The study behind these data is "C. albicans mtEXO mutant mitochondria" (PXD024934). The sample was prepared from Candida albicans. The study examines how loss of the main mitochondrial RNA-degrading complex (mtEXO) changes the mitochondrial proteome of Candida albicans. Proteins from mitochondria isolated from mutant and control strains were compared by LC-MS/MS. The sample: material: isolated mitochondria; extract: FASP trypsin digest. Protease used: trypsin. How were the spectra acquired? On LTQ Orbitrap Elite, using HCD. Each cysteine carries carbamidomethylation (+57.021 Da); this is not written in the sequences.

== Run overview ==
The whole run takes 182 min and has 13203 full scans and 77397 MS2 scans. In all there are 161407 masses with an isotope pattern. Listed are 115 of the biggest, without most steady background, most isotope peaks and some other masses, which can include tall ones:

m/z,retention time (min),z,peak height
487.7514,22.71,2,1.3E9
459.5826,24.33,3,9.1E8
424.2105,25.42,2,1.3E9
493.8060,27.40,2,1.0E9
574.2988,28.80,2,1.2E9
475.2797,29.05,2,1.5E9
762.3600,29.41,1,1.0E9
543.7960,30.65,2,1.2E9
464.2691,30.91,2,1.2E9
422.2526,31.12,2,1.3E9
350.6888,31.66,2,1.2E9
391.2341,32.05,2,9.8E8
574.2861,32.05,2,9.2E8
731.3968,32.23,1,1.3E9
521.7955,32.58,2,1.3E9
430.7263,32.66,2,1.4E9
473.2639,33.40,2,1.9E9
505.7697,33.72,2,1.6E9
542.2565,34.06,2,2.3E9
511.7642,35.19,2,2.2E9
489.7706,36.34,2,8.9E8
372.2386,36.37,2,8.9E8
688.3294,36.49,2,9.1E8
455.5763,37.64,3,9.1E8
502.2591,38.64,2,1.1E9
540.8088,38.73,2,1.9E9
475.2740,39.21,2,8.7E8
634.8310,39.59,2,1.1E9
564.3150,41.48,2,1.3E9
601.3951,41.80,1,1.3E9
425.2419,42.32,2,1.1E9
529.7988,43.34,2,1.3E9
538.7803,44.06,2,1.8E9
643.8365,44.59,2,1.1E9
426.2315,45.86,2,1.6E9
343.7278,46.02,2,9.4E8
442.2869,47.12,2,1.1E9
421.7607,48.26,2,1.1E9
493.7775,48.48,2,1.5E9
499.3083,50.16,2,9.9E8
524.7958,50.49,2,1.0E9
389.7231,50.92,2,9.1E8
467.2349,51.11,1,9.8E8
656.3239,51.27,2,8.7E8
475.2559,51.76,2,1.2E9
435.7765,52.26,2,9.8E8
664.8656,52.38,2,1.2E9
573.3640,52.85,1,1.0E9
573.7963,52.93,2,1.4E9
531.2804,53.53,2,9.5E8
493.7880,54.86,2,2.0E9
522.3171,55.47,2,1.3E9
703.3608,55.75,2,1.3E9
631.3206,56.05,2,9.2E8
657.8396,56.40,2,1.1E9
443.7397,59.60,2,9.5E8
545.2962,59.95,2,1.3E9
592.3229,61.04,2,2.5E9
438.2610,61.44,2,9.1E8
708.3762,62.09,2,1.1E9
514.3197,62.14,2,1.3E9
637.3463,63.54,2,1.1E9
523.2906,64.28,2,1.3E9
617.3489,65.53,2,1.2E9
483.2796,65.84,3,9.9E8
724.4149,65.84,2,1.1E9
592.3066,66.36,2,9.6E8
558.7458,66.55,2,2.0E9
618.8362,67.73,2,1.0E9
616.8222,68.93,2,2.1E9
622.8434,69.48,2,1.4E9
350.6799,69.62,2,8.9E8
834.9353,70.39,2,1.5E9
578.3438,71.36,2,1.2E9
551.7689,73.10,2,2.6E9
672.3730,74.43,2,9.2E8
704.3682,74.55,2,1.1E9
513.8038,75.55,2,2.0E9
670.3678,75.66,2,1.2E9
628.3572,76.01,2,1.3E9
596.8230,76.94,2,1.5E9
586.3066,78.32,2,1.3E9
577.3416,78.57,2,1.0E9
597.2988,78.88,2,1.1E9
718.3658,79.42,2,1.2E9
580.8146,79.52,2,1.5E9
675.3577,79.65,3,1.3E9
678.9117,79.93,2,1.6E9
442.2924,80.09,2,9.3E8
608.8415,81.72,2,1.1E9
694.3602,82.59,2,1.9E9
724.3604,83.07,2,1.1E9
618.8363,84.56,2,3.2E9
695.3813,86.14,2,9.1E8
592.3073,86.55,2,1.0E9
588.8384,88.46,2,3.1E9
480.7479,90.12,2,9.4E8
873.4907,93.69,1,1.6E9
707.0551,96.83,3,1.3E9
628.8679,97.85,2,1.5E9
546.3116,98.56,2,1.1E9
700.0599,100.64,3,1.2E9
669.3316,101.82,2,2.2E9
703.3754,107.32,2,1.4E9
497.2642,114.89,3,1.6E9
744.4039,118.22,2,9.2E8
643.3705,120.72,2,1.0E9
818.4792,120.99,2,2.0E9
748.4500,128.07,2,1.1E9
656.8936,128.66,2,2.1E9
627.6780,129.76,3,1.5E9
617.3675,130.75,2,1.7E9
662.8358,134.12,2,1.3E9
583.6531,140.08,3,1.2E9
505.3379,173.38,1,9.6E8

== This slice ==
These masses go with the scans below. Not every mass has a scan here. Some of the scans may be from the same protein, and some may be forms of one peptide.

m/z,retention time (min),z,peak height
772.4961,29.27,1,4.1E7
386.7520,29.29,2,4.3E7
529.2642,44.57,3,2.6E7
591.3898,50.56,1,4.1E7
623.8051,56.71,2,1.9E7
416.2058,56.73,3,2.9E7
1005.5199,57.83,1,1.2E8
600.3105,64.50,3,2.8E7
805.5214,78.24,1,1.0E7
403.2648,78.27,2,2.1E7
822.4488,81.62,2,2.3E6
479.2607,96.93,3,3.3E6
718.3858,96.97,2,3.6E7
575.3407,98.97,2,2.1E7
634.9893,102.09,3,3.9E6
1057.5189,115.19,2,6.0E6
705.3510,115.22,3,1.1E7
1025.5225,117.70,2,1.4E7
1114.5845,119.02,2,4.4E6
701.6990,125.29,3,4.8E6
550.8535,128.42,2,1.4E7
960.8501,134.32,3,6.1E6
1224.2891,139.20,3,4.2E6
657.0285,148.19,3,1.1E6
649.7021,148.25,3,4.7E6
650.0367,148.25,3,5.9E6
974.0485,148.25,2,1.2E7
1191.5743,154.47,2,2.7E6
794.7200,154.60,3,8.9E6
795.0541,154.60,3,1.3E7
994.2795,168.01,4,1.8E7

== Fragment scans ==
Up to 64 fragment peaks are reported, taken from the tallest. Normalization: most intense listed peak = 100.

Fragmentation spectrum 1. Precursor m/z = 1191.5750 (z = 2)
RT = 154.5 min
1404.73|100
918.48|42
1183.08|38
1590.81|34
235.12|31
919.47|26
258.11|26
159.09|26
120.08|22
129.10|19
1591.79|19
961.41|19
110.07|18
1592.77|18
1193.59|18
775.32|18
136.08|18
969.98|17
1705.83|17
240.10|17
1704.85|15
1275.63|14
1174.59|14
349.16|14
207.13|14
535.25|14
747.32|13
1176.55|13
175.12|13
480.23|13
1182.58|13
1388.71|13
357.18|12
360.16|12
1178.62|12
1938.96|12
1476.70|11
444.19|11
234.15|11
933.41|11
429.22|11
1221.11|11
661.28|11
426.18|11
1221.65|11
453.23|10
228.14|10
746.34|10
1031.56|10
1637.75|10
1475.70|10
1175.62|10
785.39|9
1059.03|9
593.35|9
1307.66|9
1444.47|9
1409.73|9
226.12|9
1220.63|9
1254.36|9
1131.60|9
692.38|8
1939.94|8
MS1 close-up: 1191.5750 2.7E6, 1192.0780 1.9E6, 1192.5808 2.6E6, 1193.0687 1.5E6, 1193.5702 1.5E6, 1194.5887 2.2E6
Putative IDs:
#1 QEWPHNWPEFIPEIVMSSR 99%
Ion assignments: 110.07 [immonium H], 120.08 [immonium F], 159.09 [immonium W], 175.12 [y1], 207.13 [int PH-28], 235.12 [int PH], 240.10 [b2-18], 258.11 [b2], 349.16 [int PHN], 426.18 [b3-18], 444.19 [b3], 480.23 [y4], 535.25 [int WPHN], 661.28 [b5-17], 692.38 [y6], 775.32 [b6-17], 918.48 [y8], 961.41 [b7-17], 969.98 [y16^2+], 1031.56 [y9], 1178.62 [y10], 1182.58 [prec-18^2+], 1183.08 [prec-17^2+], 1307.66 [y11], 1404.73 [y12], 1590.81 [y13], 1704.85 [y14], 1938.96 [y16]

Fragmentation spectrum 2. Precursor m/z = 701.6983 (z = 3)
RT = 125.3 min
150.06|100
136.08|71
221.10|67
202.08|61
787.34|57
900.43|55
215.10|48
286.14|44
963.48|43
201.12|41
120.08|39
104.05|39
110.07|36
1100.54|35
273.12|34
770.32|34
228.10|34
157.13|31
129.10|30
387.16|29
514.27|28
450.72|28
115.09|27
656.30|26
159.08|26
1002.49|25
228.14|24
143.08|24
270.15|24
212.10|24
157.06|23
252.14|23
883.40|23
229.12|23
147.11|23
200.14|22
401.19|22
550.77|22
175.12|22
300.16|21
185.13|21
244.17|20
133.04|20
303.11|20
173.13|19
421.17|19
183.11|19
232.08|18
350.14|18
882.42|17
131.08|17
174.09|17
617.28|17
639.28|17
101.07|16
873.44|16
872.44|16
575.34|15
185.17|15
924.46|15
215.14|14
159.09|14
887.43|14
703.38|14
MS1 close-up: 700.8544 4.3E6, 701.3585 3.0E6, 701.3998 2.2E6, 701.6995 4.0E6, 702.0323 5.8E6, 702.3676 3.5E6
Putative IDs:
#1 AAIDAYALTLHGEMAPFGVR 90%
Ion assignments: 104.05 [immonium M], 110.07 [immonium H], 115.09 [a2], 120.08 [immonium F], 136.08 [immonium Y], 143.08 [b2], 175.12 [y1], 300.16 [int AID], 350.14 [int DAY], 421.17 [int DAYA], 550.77 [y10^2+], 575.34 [y5], 924.46 [y17^2+], 963.48 [y9], 1100.54 [y10]

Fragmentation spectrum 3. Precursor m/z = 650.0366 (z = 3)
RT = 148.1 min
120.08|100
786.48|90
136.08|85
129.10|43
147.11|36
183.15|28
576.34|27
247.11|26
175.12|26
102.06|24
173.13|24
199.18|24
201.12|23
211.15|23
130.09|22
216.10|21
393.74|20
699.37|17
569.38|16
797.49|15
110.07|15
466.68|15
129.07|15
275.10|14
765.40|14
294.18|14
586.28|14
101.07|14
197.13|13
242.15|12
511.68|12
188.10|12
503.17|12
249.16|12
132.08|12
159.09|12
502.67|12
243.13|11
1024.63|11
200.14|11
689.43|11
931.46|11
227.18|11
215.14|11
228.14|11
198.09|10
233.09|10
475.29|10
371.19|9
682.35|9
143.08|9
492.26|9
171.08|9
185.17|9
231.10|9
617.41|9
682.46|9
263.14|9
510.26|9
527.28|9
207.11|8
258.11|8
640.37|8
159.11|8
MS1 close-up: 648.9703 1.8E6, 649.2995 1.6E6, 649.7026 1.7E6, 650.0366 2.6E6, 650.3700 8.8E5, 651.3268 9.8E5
Putative IDs:
#1 NTLEQIYSIVPLTTNLK at M+1 99%
Ion assignments: 101.07 [immonium Q], 102.06 [immonium E], 129.10 [y1-18], 130.09 [y1-17], 136.08 [immonium Y], 147.11 [y1], 188.10 [a2], 198.09 [b2-18], 216.10 [b2], 371.19 [int LEQ], 393.74 [y7^2+], 475.29 [y4], 527.28 [int PLTTN], 576.34 [y5], 586.28 [b5], 640.37 [int PLTTNL], 682.35 [b6-17], 689.43 [y6], 699.37 [b6], 786.48 [y7], 931.46 [b8-18]

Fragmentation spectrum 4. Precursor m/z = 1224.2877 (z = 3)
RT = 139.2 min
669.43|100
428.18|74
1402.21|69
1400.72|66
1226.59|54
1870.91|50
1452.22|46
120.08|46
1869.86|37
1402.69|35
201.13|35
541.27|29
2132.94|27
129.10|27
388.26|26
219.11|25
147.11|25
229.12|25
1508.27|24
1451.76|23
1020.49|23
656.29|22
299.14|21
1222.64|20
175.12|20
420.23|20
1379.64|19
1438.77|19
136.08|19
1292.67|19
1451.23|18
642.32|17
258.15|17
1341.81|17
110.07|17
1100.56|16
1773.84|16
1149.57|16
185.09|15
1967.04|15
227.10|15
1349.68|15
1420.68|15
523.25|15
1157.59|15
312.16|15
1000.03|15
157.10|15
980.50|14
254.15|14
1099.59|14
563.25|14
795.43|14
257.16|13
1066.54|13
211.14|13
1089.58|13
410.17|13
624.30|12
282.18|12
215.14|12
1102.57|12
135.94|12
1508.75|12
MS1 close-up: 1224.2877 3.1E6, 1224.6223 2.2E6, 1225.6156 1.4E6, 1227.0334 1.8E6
Putative IDs:
#1 DLPSNELTPMMQLAYGNSLRPTSSGGAPDPALLQK at M+1 90%
Ion assignments: 129.10 [y1-18], 136.08 [immonium Y], 147.11 [y1], 201.13 [a2], 229.12 [b2], 257.16 [y2-18], 258.15 [y2-17], 282.18 [int PAL], 299.14 [int PSN], 388.26 [y3], 428.18 [int PSNE], 541.27 [int PSNEL], 642.32 [int PSNELT], 656.29 [b6], 669.43 [y6], 1100.56 [y22^2+], 1222.64 [y13-18], 1400.72 [y27^2+], 1438.77 [y15], 1451.23 [y28^2+]

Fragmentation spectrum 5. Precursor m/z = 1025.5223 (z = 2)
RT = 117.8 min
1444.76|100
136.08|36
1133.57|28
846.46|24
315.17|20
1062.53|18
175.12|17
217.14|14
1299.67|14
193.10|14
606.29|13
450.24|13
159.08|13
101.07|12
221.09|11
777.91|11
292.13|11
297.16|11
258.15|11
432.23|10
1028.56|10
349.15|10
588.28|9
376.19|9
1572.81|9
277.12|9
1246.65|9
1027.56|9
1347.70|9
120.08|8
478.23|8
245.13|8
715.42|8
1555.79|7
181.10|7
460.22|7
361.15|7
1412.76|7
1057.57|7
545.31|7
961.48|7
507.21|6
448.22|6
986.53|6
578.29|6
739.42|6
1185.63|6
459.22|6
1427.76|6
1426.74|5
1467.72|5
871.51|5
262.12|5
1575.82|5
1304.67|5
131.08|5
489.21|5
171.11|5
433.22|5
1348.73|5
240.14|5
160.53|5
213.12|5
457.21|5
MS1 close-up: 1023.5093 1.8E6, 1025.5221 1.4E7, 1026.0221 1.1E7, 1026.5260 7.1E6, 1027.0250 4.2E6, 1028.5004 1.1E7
Putative IDs:
#1 MIETYINQADNLQEIVR 99%
Ion assignments: 101.07 [immonium Q], 136.08 [immonium Y], 175.12 [y1], 217.14 [a2], 245.13 [b2], 457.21 [b4-18], 871.51 [y7], 986.53 [y8], 1057.57 [y9], 1185.63 [y10], 1299.67 [y11], 1412.76 [y12], 1575.82 [y13]

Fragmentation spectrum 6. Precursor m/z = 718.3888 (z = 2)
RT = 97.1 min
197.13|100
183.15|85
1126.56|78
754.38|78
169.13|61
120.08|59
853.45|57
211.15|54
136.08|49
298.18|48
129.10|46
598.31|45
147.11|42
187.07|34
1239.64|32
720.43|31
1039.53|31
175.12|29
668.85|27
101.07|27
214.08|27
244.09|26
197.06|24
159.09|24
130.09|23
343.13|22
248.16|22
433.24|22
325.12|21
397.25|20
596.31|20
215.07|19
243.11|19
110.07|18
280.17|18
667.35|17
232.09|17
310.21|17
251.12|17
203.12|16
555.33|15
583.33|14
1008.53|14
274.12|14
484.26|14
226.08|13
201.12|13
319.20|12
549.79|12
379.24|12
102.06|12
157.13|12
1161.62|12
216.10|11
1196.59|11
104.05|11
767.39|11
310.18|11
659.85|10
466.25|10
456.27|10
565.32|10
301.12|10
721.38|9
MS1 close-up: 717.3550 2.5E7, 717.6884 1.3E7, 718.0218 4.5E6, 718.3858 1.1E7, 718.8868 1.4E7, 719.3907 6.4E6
Putative IDs:
#1 VPLSWVSAYNATK 99%
Ion assignments: 129.10 [y1-18], 130.09 [y1-17], 136.08 [immonium Y], 147.11 [y1], 159.09 [immonium W], 169.13 [a2], 183.15 [int PL-28], 197.13 [b2], 201.12 [int LS], 211.15 [int PL], 248.16 [y2], 274.12 [int SW], 280.17 [int PLS-18], 298.18 [int PLS], 310.21 [b3], 319.20 [y3], 379.24 [b4-18], 397.25 [b4], 433.24 [y4], 484.26 [int PLSW], 555.33 [a5], 565.32 [b5-18], 583.33 [b5], 596.31 [y5], 659.85 [y12-18^2+], 667.35 [y6], 668.85 [y12^2+], 754.38 [y7], 853.45 [y8], 1039.53 [y9], 1126.56 [y10], 1239.64 [y11]

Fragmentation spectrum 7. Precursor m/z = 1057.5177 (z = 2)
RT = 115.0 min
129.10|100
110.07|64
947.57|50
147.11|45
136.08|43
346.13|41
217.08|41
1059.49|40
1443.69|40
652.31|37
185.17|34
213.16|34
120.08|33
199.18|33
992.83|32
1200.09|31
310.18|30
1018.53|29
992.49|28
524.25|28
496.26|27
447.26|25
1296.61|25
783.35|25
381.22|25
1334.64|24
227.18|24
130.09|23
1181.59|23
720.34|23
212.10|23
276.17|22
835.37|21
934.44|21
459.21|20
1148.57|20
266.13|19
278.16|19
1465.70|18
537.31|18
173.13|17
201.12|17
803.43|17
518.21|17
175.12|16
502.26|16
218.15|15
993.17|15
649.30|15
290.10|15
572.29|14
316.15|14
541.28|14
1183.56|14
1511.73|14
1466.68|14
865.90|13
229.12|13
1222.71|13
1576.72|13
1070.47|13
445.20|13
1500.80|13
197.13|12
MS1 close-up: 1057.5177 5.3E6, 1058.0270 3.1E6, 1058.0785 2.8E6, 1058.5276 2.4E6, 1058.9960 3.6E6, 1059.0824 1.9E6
Putative IDs:
#1 LLSEEVFDYSQDQLTQAK 90%
Ion assignments: 120.08 [immonium F], 129.10 [y1-18], 130.09 [y1-17], 136.08 [immonium Y], 147.11 [y1], 199.18 [a2], 201.12 [y2-17], 218.15 [y2], 227.18 [b2], 346.13 [int SEE], 445.20 [int SEEV], 447.26 [y4], 459.21 [int LSEE], 572.29 [b5], 803.43 [y7], 1018.53 [y9], 1181.59 [y10], 1183.56 [b10], 1296.61 [y11], 1443.69 [y12]

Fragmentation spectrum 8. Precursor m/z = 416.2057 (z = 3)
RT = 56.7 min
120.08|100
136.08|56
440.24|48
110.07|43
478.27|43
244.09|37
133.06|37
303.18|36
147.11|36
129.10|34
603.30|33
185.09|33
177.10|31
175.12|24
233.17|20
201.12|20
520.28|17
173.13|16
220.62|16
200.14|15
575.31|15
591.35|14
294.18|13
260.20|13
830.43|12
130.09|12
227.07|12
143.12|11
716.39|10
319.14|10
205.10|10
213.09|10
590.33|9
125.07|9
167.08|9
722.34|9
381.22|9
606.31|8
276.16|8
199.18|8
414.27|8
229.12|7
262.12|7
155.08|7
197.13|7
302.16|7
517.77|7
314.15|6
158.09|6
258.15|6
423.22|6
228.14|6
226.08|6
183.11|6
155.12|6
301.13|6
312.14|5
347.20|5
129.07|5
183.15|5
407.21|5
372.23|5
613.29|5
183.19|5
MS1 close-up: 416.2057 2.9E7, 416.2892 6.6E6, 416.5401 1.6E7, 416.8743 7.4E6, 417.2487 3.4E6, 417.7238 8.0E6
Putative IDs:
#1 DPGFNLYHGAR 99%
Ion assignments: 110.07 [immonium H], 120.08 [immonium F], 129.07 [int GA], 136.08 [immonium Y], 155.08 [int PG], 158.09 [y1-17], 175.12 [y1], 177.10 [int GF-28], 185.09 [a2], 200.14 [int NL-28], 205.10 [int GF], 213.09 [b2], 220.62 [y4^2+], 228.14 [int NL], 262.12 [int FN], 301.13 [int YH], 302.16 [y5^2+], 303.18 [y3], 319.14 [int GFN], 407.21 [y7-17^2+], 423.22 [y4-17], 440.24 [y4], 517.77 [y9^2+], 603.30 [y5], 716.39 [y6], 830.43 [y7]

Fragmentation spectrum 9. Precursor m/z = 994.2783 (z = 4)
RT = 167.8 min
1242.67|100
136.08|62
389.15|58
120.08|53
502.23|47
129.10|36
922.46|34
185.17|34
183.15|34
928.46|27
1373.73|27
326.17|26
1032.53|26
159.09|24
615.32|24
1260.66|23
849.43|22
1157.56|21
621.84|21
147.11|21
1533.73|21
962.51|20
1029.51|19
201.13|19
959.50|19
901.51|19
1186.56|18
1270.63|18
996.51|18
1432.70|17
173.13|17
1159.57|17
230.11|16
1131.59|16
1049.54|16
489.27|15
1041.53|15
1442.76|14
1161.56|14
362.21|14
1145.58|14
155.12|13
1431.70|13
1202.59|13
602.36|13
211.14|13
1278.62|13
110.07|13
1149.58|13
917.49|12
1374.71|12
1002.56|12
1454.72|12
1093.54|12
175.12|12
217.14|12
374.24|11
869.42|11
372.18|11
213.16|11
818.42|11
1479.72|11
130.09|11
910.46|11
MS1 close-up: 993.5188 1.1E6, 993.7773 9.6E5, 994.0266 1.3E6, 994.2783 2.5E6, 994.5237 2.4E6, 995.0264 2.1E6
Putative IDs:
#1 VIGCSPQSVLFGQKPLEQEYGVISLPLDVTDIDNIK at M+2 90%
Ion assignments: 120.08 [immonium F], 129.10 [y1-18], 130.09 [y1-17], 136.08 [immonium Y], 147.11 [y1], 185.17 [a2], 213.16 [b2], 326.17 [int PLD], 374.24 [y3], 489.27 [y4], 602.36 [y5], 621.84 [y11^2+], 818.42 [y7], 910.46 [b9-18], 917.49 [y8], 928.46 [b9], 1032.53 [y9], 1041.53 [b10], 1049.54 [b19^2+], 1159.57 [b21^2+], 1242.67 [y11]

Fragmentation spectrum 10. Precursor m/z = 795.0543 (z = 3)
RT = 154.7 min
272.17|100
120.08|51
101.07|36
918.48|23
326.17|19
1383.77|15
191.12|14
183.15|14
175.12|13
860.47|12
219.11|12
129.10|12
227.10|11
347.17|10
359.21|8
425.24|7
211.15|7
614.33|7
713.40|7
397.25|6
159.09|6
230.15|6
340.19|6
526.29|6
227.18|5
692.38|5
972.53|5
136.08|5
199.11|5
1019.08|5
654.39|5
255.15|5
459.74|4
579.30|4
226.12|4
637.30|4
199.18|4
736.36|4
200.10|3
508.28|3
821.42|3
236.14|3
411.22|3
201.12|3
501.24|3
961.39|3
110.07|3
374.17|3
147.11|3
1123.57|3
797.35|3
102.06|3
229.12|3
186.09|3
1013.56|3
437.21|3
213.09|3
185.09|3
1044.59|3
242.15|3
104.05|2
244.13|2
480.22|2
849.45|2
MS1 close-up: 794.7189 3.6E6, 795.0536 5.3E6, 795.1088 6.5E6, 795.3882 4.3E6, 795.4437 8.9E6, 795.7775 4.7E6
Putative IDs:
#1 QEWPHNWPEFIPEIVMSSR at M+1 80%
Ion assignments: 101.07 [a1], 102.06 [immonium E], 104.05 [immonium M], 110.07 [immonium H], 120.08 [immonium F], 159.09 [immonium W], 175.12 [y1], 340.19 [int IPE], 374.17 [int PEF], 459.74 [y8^2+], 480.22 [y4], 579.30 [y5], 692.38 [y6], 821.42 [y7], 918.48 [y8], 961.39 [b7-17]

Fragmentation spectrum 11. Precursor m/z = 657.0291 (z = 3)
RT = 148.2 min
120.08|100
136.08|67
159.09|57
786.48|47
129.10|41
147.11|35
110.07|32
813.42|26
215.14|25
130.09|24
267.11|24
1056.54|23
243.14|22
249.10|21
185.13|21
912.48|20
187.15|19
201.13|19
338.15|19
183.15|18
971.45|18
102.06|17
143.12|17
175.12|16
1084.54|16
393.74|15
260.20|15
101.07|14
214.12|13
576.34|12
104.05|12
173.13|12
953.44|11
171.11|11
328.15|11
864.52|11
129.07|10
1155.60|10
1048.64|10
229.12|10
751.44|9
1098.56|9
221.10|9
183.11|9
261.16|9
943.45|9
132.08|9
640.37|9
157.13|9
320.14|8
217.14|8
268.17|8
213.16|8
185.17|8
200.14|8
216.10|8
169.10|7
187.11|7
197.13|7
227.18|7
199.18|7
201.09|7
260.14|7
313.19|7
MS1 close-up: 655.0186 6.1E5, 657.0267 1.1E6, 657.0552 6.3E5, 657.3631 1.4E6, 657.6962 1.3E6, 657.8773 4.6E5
Putative IDs:
#1 NTLEQIYSIVPLTTNLK plus a sodium ion in place of a proton (+21.982 Da), site not determined 40%
Ion assignments: 101.07 [immonium Q], 129.10 [y1-18], 130.09 [y1-17], 136.08 [immonium Y], 147.11 [y1], 216.10 [b2], 260.20 [y2], 393.74 [y7^2+], 576.34 [y5], 640.37 [int PLTTNL], 786.48 [y7], 953.44 [b8-18], 971.45 [b8], 1056.54 [a9], 1084.54 [b9]

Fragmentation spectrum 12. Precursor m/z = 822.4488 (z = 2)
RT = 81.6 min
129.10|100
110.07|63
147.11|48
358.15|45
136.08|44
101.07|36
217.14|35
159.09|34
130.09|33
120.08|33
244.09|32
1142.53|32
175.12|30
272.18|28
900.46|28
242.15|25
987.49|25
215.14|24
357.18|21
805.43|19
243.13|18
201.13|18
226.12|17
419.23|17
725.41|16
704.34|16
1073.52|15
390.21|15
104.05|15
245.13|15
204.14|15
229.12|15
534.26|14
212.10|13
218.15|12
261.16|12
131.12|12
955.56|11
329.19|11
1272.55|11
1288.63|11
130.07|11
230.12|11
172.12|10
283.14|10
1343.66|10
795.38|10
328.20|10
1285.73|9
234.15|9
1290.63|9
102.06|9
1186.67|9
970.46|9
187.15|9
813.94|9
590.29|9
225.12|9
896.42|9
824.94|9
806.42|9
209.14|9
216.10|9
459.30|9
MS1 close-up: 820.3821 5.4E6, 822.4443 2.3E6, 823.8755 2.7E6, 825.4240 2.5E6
Putative IDs: unassigned

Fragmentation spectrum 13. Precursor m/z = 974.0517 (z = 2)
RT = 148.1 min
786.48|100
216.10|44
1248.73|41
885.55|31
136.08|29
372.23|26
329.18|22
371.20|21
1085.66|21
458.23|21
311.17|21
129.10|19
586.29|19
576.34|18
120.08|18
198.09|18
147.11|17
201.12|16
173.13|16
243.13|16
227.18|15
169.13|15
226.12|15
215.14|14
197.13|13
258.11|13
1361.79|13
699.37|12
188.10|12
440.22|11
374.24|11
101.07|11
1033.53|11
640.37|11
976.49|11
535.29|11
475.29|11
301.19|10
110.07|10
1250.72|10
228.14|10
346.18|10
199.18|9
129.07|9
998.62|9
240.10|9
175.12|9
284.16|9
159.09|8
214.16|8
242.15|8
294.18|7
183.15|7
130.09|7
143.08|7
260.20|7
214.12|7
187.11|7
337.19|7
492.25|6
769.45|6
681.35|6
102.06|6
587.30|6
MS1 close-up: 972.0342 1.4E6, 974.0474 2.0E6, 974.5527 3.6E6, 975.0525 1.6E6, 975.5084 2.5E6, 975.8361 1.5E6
Putative IDs:
#1 NTLEQIYSIVPLTTNLK 99%
Ion assignments: 101.07 [immonium Q], 102.06 [immonium E], 129.10 [y1-18], 130.09 [y1-17], 136.08 [immonium Y], 147.11 [y1], 169.13 [int VP-28], 173.13 [int SI-28], 188.10 [a2], 197.13 [int VP], 198.09 [b2-18], 201.12 [int SI], 214.16 [int QI-28], 215.14 [int TL], 216.10 [b2], 228.14 [int NL], 240.10 [int EQ-18], 242.15 [int QI], 243.13 [int LE], 258.11 [int EQ], 260.20 [y2], 301.19 [a3], 311.17 [b3-18], 329.18 [b3], 371.20 [int LEQ], 374.24 [y3], 440.22 [b4-18], 458.23 [b4], 475.29 [y4], 492.25 [int QIYS], 576.34 [y5], 586.29 [b5], 640.37 [int PLTTNL], 699.37 [b6], 769.45 [y7-17], 786.48 [y7], 885.55 [y8], 998.62 [y9], 1085.66 [y10], 1248.73 [y11]

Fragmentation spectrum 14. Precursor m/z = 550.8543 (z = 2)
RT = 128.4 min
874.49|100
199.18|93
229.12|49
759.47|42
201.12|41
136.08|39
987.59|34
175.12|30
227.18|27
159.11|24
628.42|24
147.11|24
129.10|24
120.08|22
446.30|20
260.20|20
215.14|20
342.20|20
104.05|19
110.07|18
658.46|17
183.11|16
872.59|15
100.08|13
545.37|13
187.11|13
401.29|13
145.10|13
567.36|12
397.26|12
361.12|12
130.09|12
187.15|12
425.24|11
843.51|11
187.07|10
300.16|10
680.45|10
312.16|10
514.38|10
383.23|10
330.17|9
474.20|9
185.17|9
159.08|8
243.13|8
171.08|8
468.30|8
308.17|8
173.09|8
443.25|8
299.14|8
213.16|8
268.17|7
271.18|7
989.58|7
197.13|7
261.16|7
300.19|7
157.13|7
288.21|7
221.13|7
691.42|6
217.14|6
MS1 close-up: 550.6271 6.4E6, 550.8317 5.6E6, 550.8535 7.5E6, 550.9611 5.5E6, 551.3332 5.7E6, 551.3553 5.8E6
Putative IDs:
#1 IDLTLVSVLK 99%
Ion assignments: 129.10 [y1-18], 130.09 [y1-17], 147.11 [y1], 201.12 [a2], 229.12 [b2], 260.20 [y2], 300.19 [int LVS], 312.16 [int DLT-18], 330.17 [int DLT], 342.20 [b3], 425.24 [b4-18], 443.25 [b4], 446.30 [y4], 545.37 [y5], 658.46 [y6], 872.59 [y8]

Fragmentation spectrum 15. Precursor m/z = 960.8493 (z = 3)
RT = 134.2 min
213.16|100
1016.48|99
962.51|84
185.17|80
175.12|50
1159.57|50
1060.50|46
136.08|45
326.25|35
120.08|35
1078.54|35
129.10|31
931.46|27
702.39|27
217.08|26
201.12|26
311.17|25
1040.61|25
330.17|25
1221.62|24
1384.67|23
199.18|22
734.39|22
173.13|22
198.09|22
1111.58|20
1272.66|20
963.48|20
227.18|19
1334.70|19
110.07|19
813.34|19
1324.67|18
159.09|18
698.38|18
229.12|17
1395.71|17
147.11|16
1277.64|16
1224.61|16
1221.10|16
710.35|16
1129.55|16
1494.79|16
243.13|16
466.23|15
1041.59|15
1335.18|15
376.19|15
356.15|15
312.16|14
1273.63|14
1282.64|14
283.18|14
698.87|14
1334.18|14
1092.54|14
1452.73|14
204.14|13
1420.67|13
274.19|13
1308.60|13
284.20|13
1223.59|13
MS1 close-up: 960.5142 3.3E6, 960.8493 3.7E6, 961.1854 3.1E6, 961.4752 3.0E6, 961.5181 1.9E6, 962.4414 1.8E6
Putative IDs:
#1 LVIIENMARPEEVLIVENDEGEIVR at M+1 99%
Ion assignments: 175.12 [y1], 185.17 [a2], 213.16 [b2], 274.19 [y2], 326.25 [b3], 356.15 [int PEE], 466.23 [y8^2+], 698.38 [b12^2+], 702.39 [y6], 734.39 [y13-17^2+], 931.46 [y8], 1040.61 [b9], 1060.50 [y9], 1159.57 [y10], 1221.10 [y21^2+], 1272.66 [y11], 1277.64 [y22^2+], 1334.18 [y23^2+], 1395.71 [b12], 1494.79 [b13]

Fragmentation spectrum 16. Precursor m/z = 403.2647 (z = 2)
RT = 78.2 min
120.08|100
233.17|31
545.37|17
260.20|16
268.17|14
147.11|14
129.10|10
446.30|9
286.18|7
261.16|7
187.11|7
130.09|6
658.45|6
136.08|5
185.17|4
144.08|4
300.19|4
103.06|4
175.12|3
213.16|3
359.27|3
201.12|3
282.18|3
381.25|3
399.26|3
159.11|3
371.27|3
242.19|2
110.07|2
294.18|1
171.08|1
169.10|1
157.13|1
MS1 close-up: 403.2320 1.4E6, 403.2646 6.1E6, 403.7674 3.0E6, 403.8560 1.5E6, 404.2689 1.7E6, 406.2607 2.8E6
Putative IDs:
#1 FLVSVIK 99%
Ion assignments: 120.08 [immonium F], 129.10 [y1-18], 130.09 [y1-17], 147.11 [y1], 159.11 [int VS-28], 169.10 [int VS-18], 185.17 [int LV-28], 187.11 [int VS], 213.16 [int LV], 233.17 [a2], 242.19 [y2-18], 260.20 [y2], 261.16 [b2], 268.17 [int VSV-18], 282.18 [int LVS-18], 286.18 [int VSV], 300.19 [int LVS], 359.27 [y3], 399.26 [int LVSV], 446.30 [y4], 545.37 [y5], 658.45 [y6]

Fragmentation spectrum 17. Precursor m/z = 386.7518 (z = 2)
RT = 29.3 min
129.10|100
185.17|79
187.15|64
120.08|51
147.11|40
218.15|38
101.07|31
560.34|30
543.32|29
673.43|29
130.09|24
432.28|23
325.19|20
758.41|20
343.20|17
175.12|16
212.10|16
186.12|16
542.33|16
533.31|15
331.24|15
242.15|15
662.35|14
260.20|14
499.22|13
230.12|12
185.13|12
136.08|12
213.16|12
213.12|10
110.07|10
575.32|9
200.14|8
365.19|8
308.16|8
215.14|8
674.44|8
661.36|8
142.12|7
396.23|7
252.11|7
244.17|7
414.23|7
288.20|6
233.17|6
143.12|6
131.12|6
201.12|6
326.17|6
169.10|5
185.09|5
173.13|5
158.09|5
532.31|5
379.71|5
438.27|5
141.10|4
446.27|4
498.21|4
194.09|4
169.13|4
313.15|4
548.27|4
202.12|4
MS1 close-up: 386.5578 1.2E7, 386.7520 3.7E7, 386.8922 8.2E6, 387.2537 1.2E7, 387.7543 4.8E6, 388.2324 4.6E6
Putative IDs:
#1 VLQTIAK 99%
Ion assignments: 101.07 [immonium Q], 129.10 [y1-18], 130.09 [y1-17], 147.11 [y1], 185.17 [a2], 200.14 [y2-18], 201.12 [y2-17], 213.16 [b2], 218.15 [y2], 325.19 [int LQT-18], 331.24 [y3], 343.20 [int LQT], 432.28 [y4], 542.33 [y5-18], 543.32 [y5-17], 560.34 [y5], 673.43 [y6]

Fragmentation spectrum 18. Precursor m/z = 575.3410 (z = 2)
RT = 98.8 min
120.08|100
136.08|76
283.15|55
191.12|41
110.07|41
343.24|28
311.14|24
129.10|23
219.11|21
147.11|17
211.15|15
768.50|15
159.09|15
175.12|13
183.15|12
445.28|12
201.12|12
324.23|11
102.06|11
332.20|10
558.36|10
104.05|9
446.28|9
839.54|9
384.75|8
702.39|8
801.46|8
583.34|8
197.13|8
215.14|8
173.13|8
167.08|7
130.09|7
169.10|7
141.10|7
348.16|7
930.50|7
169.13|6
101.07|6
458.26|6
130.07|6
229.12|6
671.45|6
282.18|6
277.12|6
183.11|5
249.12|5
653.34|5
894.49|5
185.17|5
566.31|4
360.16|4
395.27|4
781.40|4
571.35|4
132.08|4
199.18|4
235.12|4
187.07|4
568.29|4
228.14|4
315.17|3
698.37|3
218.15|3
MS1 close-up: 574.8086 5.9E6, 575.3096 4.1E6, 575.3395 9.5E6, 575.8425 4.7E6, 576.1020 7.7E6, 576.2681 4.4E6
Putative IDs:
#1 YFAPLIINAK 99%
Ion assignments: 120.08 [immonium F], 129.10 [y1-18], 130.09 [y1-17], 136.08 [immonium Y], 141.10 [int AP-28], 147.11 [y1], 169.10 [int AP], 183.15 [int PL-28], 191.12 [int FA-28], 201.12 [y2-17], 211.15 [int PL], 218.15 [y2], 219.11 [int FA], 228.14 [int IN], 282.18 [int APL], 283.15 [a2], 311.14 [b2], 315.17 [y3-17], 324.23 [int PLI], 332.20 [y3], 384.75 [y7^2+], 395.27 [int APLI], 445.28 [y4], 558.36 [y5], 671.45 [y6], 768.50 [y7], 839.54 [y8]

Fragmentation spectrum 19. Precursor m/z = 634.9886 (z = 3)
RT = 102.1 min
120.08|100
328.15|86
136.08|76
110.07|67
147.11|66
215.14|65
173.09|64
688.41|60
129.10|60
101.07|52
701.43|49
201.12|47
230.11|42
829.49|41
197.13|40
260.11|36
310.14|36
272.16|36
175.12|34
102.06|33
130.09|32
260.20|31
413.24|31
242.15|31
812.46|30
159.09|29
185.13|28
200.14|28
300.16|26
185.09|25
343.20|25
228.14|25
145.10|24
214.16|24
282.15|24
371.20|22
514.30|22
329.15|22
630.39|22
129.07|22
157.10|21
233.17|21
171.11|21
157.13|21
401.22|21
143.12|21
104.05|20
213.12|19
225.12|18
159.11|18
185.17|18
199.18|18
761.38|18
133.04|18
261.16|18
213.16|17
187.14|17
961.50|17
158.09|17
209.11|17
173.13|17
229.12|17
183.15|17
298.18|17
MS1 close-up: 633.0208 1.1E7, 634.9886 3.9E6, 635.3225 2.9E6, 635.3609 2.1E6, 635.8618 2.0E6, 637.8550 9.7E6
Putative IDs: no reliable match

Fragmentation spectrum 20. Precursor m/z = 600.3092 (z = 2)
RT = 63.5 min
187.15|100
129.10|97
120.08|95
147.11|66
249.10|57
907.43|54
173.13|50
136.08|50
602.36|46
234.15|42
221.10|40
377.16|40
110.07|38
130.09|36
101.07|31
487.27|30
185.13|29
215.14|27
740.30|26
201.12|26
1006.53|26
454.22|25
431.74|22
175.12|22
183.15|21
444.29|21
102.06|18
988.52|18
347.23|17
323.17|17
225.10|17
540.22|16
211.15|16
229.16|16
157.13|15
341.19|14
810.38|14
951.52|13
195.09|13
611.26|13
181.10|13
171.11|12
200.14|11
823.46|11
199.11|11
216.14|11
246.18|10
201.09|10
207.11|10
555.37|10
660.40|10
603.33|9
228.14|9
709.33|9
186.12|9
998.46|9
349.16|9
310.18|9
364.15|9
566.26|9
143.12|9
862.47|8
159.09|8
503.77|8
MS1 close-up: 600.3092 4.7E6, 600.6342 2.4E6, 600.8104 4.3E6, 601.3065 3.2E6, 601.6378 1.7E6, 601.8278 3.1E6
Putative IDs:
#1 (pyro)-QHQYAEILSK 99%
Ion assignments: 101.07 [immonium Q], 102.06 [immonium E], 110.07 [immonium H], 129.10 [y1-18], 130.09 [y1-17], 136.08 [immonium Y], 147.11 [y1], 216.14 [y2-18], 221.10 [a2], 234.15 [y2], 249.10 [b2], 347.23 [y3], 349.16 [a3], 364.15 [int YAE], 377.16 [b3], 540.22 [b4], 611.26 [b5], 660.40 [y6], 740.30 [b6], 823.46 [y7], 951.52 [y8]

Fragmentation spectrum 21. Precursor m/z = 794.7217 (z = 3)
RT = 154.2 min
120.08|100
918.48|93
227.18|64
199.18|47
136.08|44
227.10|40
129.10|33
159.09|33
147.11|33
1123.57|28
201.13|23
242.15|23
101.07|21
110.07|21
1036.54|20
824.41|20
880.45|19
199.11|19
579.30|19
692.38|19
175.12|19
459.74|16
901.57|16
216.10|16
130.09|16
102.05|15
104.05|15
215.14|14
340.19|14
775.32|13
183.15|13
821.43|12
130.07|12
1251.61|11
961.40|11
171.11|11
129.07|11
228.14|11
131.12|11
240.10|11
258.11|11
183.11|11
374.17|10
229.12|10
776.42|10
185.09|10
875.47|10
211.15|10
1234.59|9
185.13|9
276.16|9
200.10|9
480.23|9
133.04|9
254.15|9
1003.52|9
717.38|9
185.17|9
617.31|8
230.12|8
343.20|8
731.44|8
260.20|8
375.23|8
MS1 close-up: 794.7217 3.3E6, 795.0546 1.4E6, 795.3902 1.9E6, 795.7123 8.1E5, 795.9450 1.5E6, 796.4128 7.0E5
The same neutral mass as scan 1, at another charge and at about the same time. Recurring here: that scan's b2, y1, y4, y6 and y8.
Putative IDs:
#1 QEWPHNWPEFIPEIVMSSR 90%
Ion assignments: 101.07 [a1], 102.05 [immonium E], 104.05 [immonium M], 110.07 [immonium H], 120.08 [immonium F], 159.09 [immonium W], 175.12 [y1], 230.12 [a2], 240.10 [b2-18], 258.11 [b2], 340.19 [int IPE], 374.17 [int PEF], 459.74 [y8^2+], 480.23 [y4], 579.30 [y5], 692.38 [y6], 775.32 [b6-17], 821.43 [y7], 918.48 [y8], 961.40 [b7-17]

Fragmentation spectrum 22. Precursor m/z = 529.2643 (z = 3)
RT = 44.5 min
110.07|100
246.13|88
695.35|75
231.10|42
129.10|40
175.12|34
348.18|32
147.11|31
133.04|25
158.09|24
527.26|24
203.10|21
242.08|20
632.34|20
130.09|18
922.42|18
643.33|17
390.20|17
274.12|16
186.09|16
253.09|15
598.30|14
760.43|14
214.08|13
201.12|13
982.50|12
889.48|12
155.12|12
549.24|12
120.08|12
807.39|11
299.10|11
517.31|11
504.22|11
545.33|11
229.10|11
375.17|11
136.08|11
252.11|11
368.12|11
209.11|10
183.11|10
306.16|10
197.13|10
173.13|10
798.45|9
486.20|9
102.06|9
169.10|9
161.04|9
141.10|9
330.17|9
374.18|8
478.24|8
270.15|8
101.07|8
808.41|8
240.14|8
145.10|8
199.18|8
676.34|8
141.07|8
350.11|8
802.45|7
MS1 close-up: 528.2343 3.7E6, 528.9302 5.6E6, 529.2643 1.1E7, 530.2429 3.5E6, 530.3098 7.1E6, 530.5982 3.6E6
Putative IDs:
#1 CLTEVSSLPAHNEK at M+1 99%
Ion assignments: 102.06 [immonium E], 110.07 [immonium H], 129.10 [y1-18], 130.09 [y1-17], 133.04 [a1], 141.10 [int PA-28], 147.11 [y1], 169.10 [int PA], 173.13 [int SL-28], 183.11 [int SL-18], 201.12 [int SL], 203.10 [int TE-28], 209.11 [int AH], 231.10 [int TE], 246.13 [a2], 252.11 [int HN], 274.12 [b2], 306.16 [int PAH], 330.17 [int TEV], 348.18 [y6^2+], 375.17 [b3], 390.20 [y3], 486.20 [b4-18], 527.26 [y4], 549.24 [int PAHNE], 598.30 [y5], 695.35 [y6], 982.50 [y9]

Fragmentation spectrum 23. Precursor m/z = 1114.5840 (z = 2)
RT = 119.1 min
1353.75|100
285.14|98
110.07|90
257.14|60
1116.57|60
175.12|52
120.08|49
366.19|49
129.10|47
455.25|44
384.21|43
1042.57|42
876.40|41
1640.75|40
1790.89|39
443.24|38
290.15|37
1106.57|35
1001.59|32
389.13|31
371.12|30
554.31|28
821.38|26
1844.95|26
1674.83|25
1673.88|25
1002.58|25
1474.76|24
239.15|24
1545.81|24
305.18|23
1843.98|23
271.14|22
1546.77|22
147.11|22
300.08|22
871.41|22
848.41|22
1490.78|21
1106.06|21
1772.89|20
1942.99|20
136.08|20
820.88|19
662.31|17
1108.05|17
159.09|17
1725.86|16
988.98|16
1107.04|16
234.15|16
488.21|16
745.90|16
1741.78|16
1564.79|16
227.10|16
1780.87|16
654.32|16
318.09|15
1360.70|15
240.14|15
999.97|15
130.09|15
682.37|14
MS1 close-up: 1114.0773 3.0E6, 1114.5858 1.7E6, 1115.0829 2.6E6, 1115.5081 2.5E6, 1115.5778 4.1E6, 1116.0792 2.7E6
Putative IDs:
#1 HFVAVQANETEPFINEIIR at M+1 98%
Ion assignments: 110.07 [immonium H], 120.08 [immonium F], 175.12 [y1], 257.14 [a2], 285.14 [b2], 366.19 [b3-18], 384.21 [b3], 455.25 [b4], 554.31 [b5], 662.31 [b12^2+], 682.37 [b6], 1001.59 [y8], 1360.70 [y11], 1474.76 [y12], 1545.81 [y13], 1673.88 [y14], 1772.89 [y15], 1843.98 [y16], 1942.99 [y17]

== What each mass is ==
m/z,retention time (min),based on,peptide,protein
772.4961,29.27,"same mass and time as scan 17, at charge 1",VLQTIAK,AYR2
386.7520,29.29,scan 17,VLQTIAK,AYR2
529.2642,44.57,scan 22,CLTEVSSLPAHNEK at M+1,CRM1
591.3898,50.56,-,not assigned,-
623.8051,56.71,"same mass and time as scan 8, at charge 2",DPGFNLYHGAR,AYR2
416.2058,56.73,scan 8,DPGFNLYHGAR,AYR2
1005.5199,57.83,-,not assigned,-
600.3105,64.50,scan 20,(pyro)-QHQYAEILSK,CRM1
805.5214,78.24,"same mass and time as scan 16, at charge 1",FLVSVIK,CRM1
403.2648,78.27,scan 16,FLVSVIK,CRM1
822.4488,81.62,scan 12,not assigned,-
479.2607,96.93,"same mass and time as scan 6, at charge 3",VPLSWVSAYNATK,AYR2
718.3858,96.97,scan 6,VPLSWVSAYNATK,AYR2
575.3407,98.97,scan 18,YFAPLIINAK,AYR2
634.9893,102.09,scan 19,not assigned,-
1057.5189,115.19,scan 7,LLSEEVFDYSQDQLTQAK,CRM1
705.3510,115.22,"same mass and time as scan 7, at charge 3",LLSEEVFDYSQDQLTQAK,CRM1
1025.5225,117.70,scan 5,MIETYINQADNLQEIVR,CRM1
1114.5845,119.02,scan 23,HFVAVQANETEPFINEIIR at M+1,CRM1
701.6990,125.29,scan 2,AAIDAYALTLHGEMAPFGVR,AYR2
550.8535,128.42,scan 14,IDLTLVSVLK,CRM1
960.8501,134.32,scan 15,LVIIENMARPEEVLIVENDEGEIVR at M+1,CRM1
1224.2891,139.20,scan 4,DLPSNELTPMMQLAYGNSLRPTSSGGAPDPALLQK at M+1,CRM1
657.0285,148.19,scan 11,NTLEQIYSIVPLTTNLK + a sodium ion in place of a proton (+21.982 Da) (site open) (only a guess),"CRM1, if the peptide is right"
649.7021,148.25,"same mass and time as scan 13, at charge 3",NTLEQIYSIVPLTTNLK,CRM1
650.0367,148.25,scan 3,NTLEQIYSIVPLTTNLK at M+1,CRM1
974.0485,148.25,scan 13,NTLEQIYSIVPLTTNLK,CRM1
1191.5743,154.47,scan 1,QEWPHNWPEFIPEIVMSSR,CRM1
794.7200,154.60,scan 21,QEWPHNWPEFIPEIVMSSR,CRM1
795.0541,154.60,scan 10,QEWPHNWPEFIPEIVMSSR at M+1 (uncertain),"CRM1, if the peptide is right"
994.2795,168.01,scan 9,VIGCSPQSVLFGQKPLEQEYGVISLPLDVTDIDNIK at M+2,AYR2

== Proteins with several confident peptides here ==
- Scans 1, 3, 4, 5, 7, 13, 14, 15, 16, 20, 21, 22 and 23: 11 peptides of Exportin (CRM1, A0A1D8PRR9). These scans cover residues 118-146, 161-178, 255-268, 275-291, 372-406, 411-420, 423-447, 521-527, 603-621 and 763-779 of its 1079 residues. Scans 10 and 11 may belong here too.
- Scans 2, 6, 8, 9, 17 and 18: 6 peptides of Ayr2p (AYR2, A0A1D8PQ42). These scans cover residues 30-65, 119-128, 141-173, 239-249 and 278-284 of its 297 residues.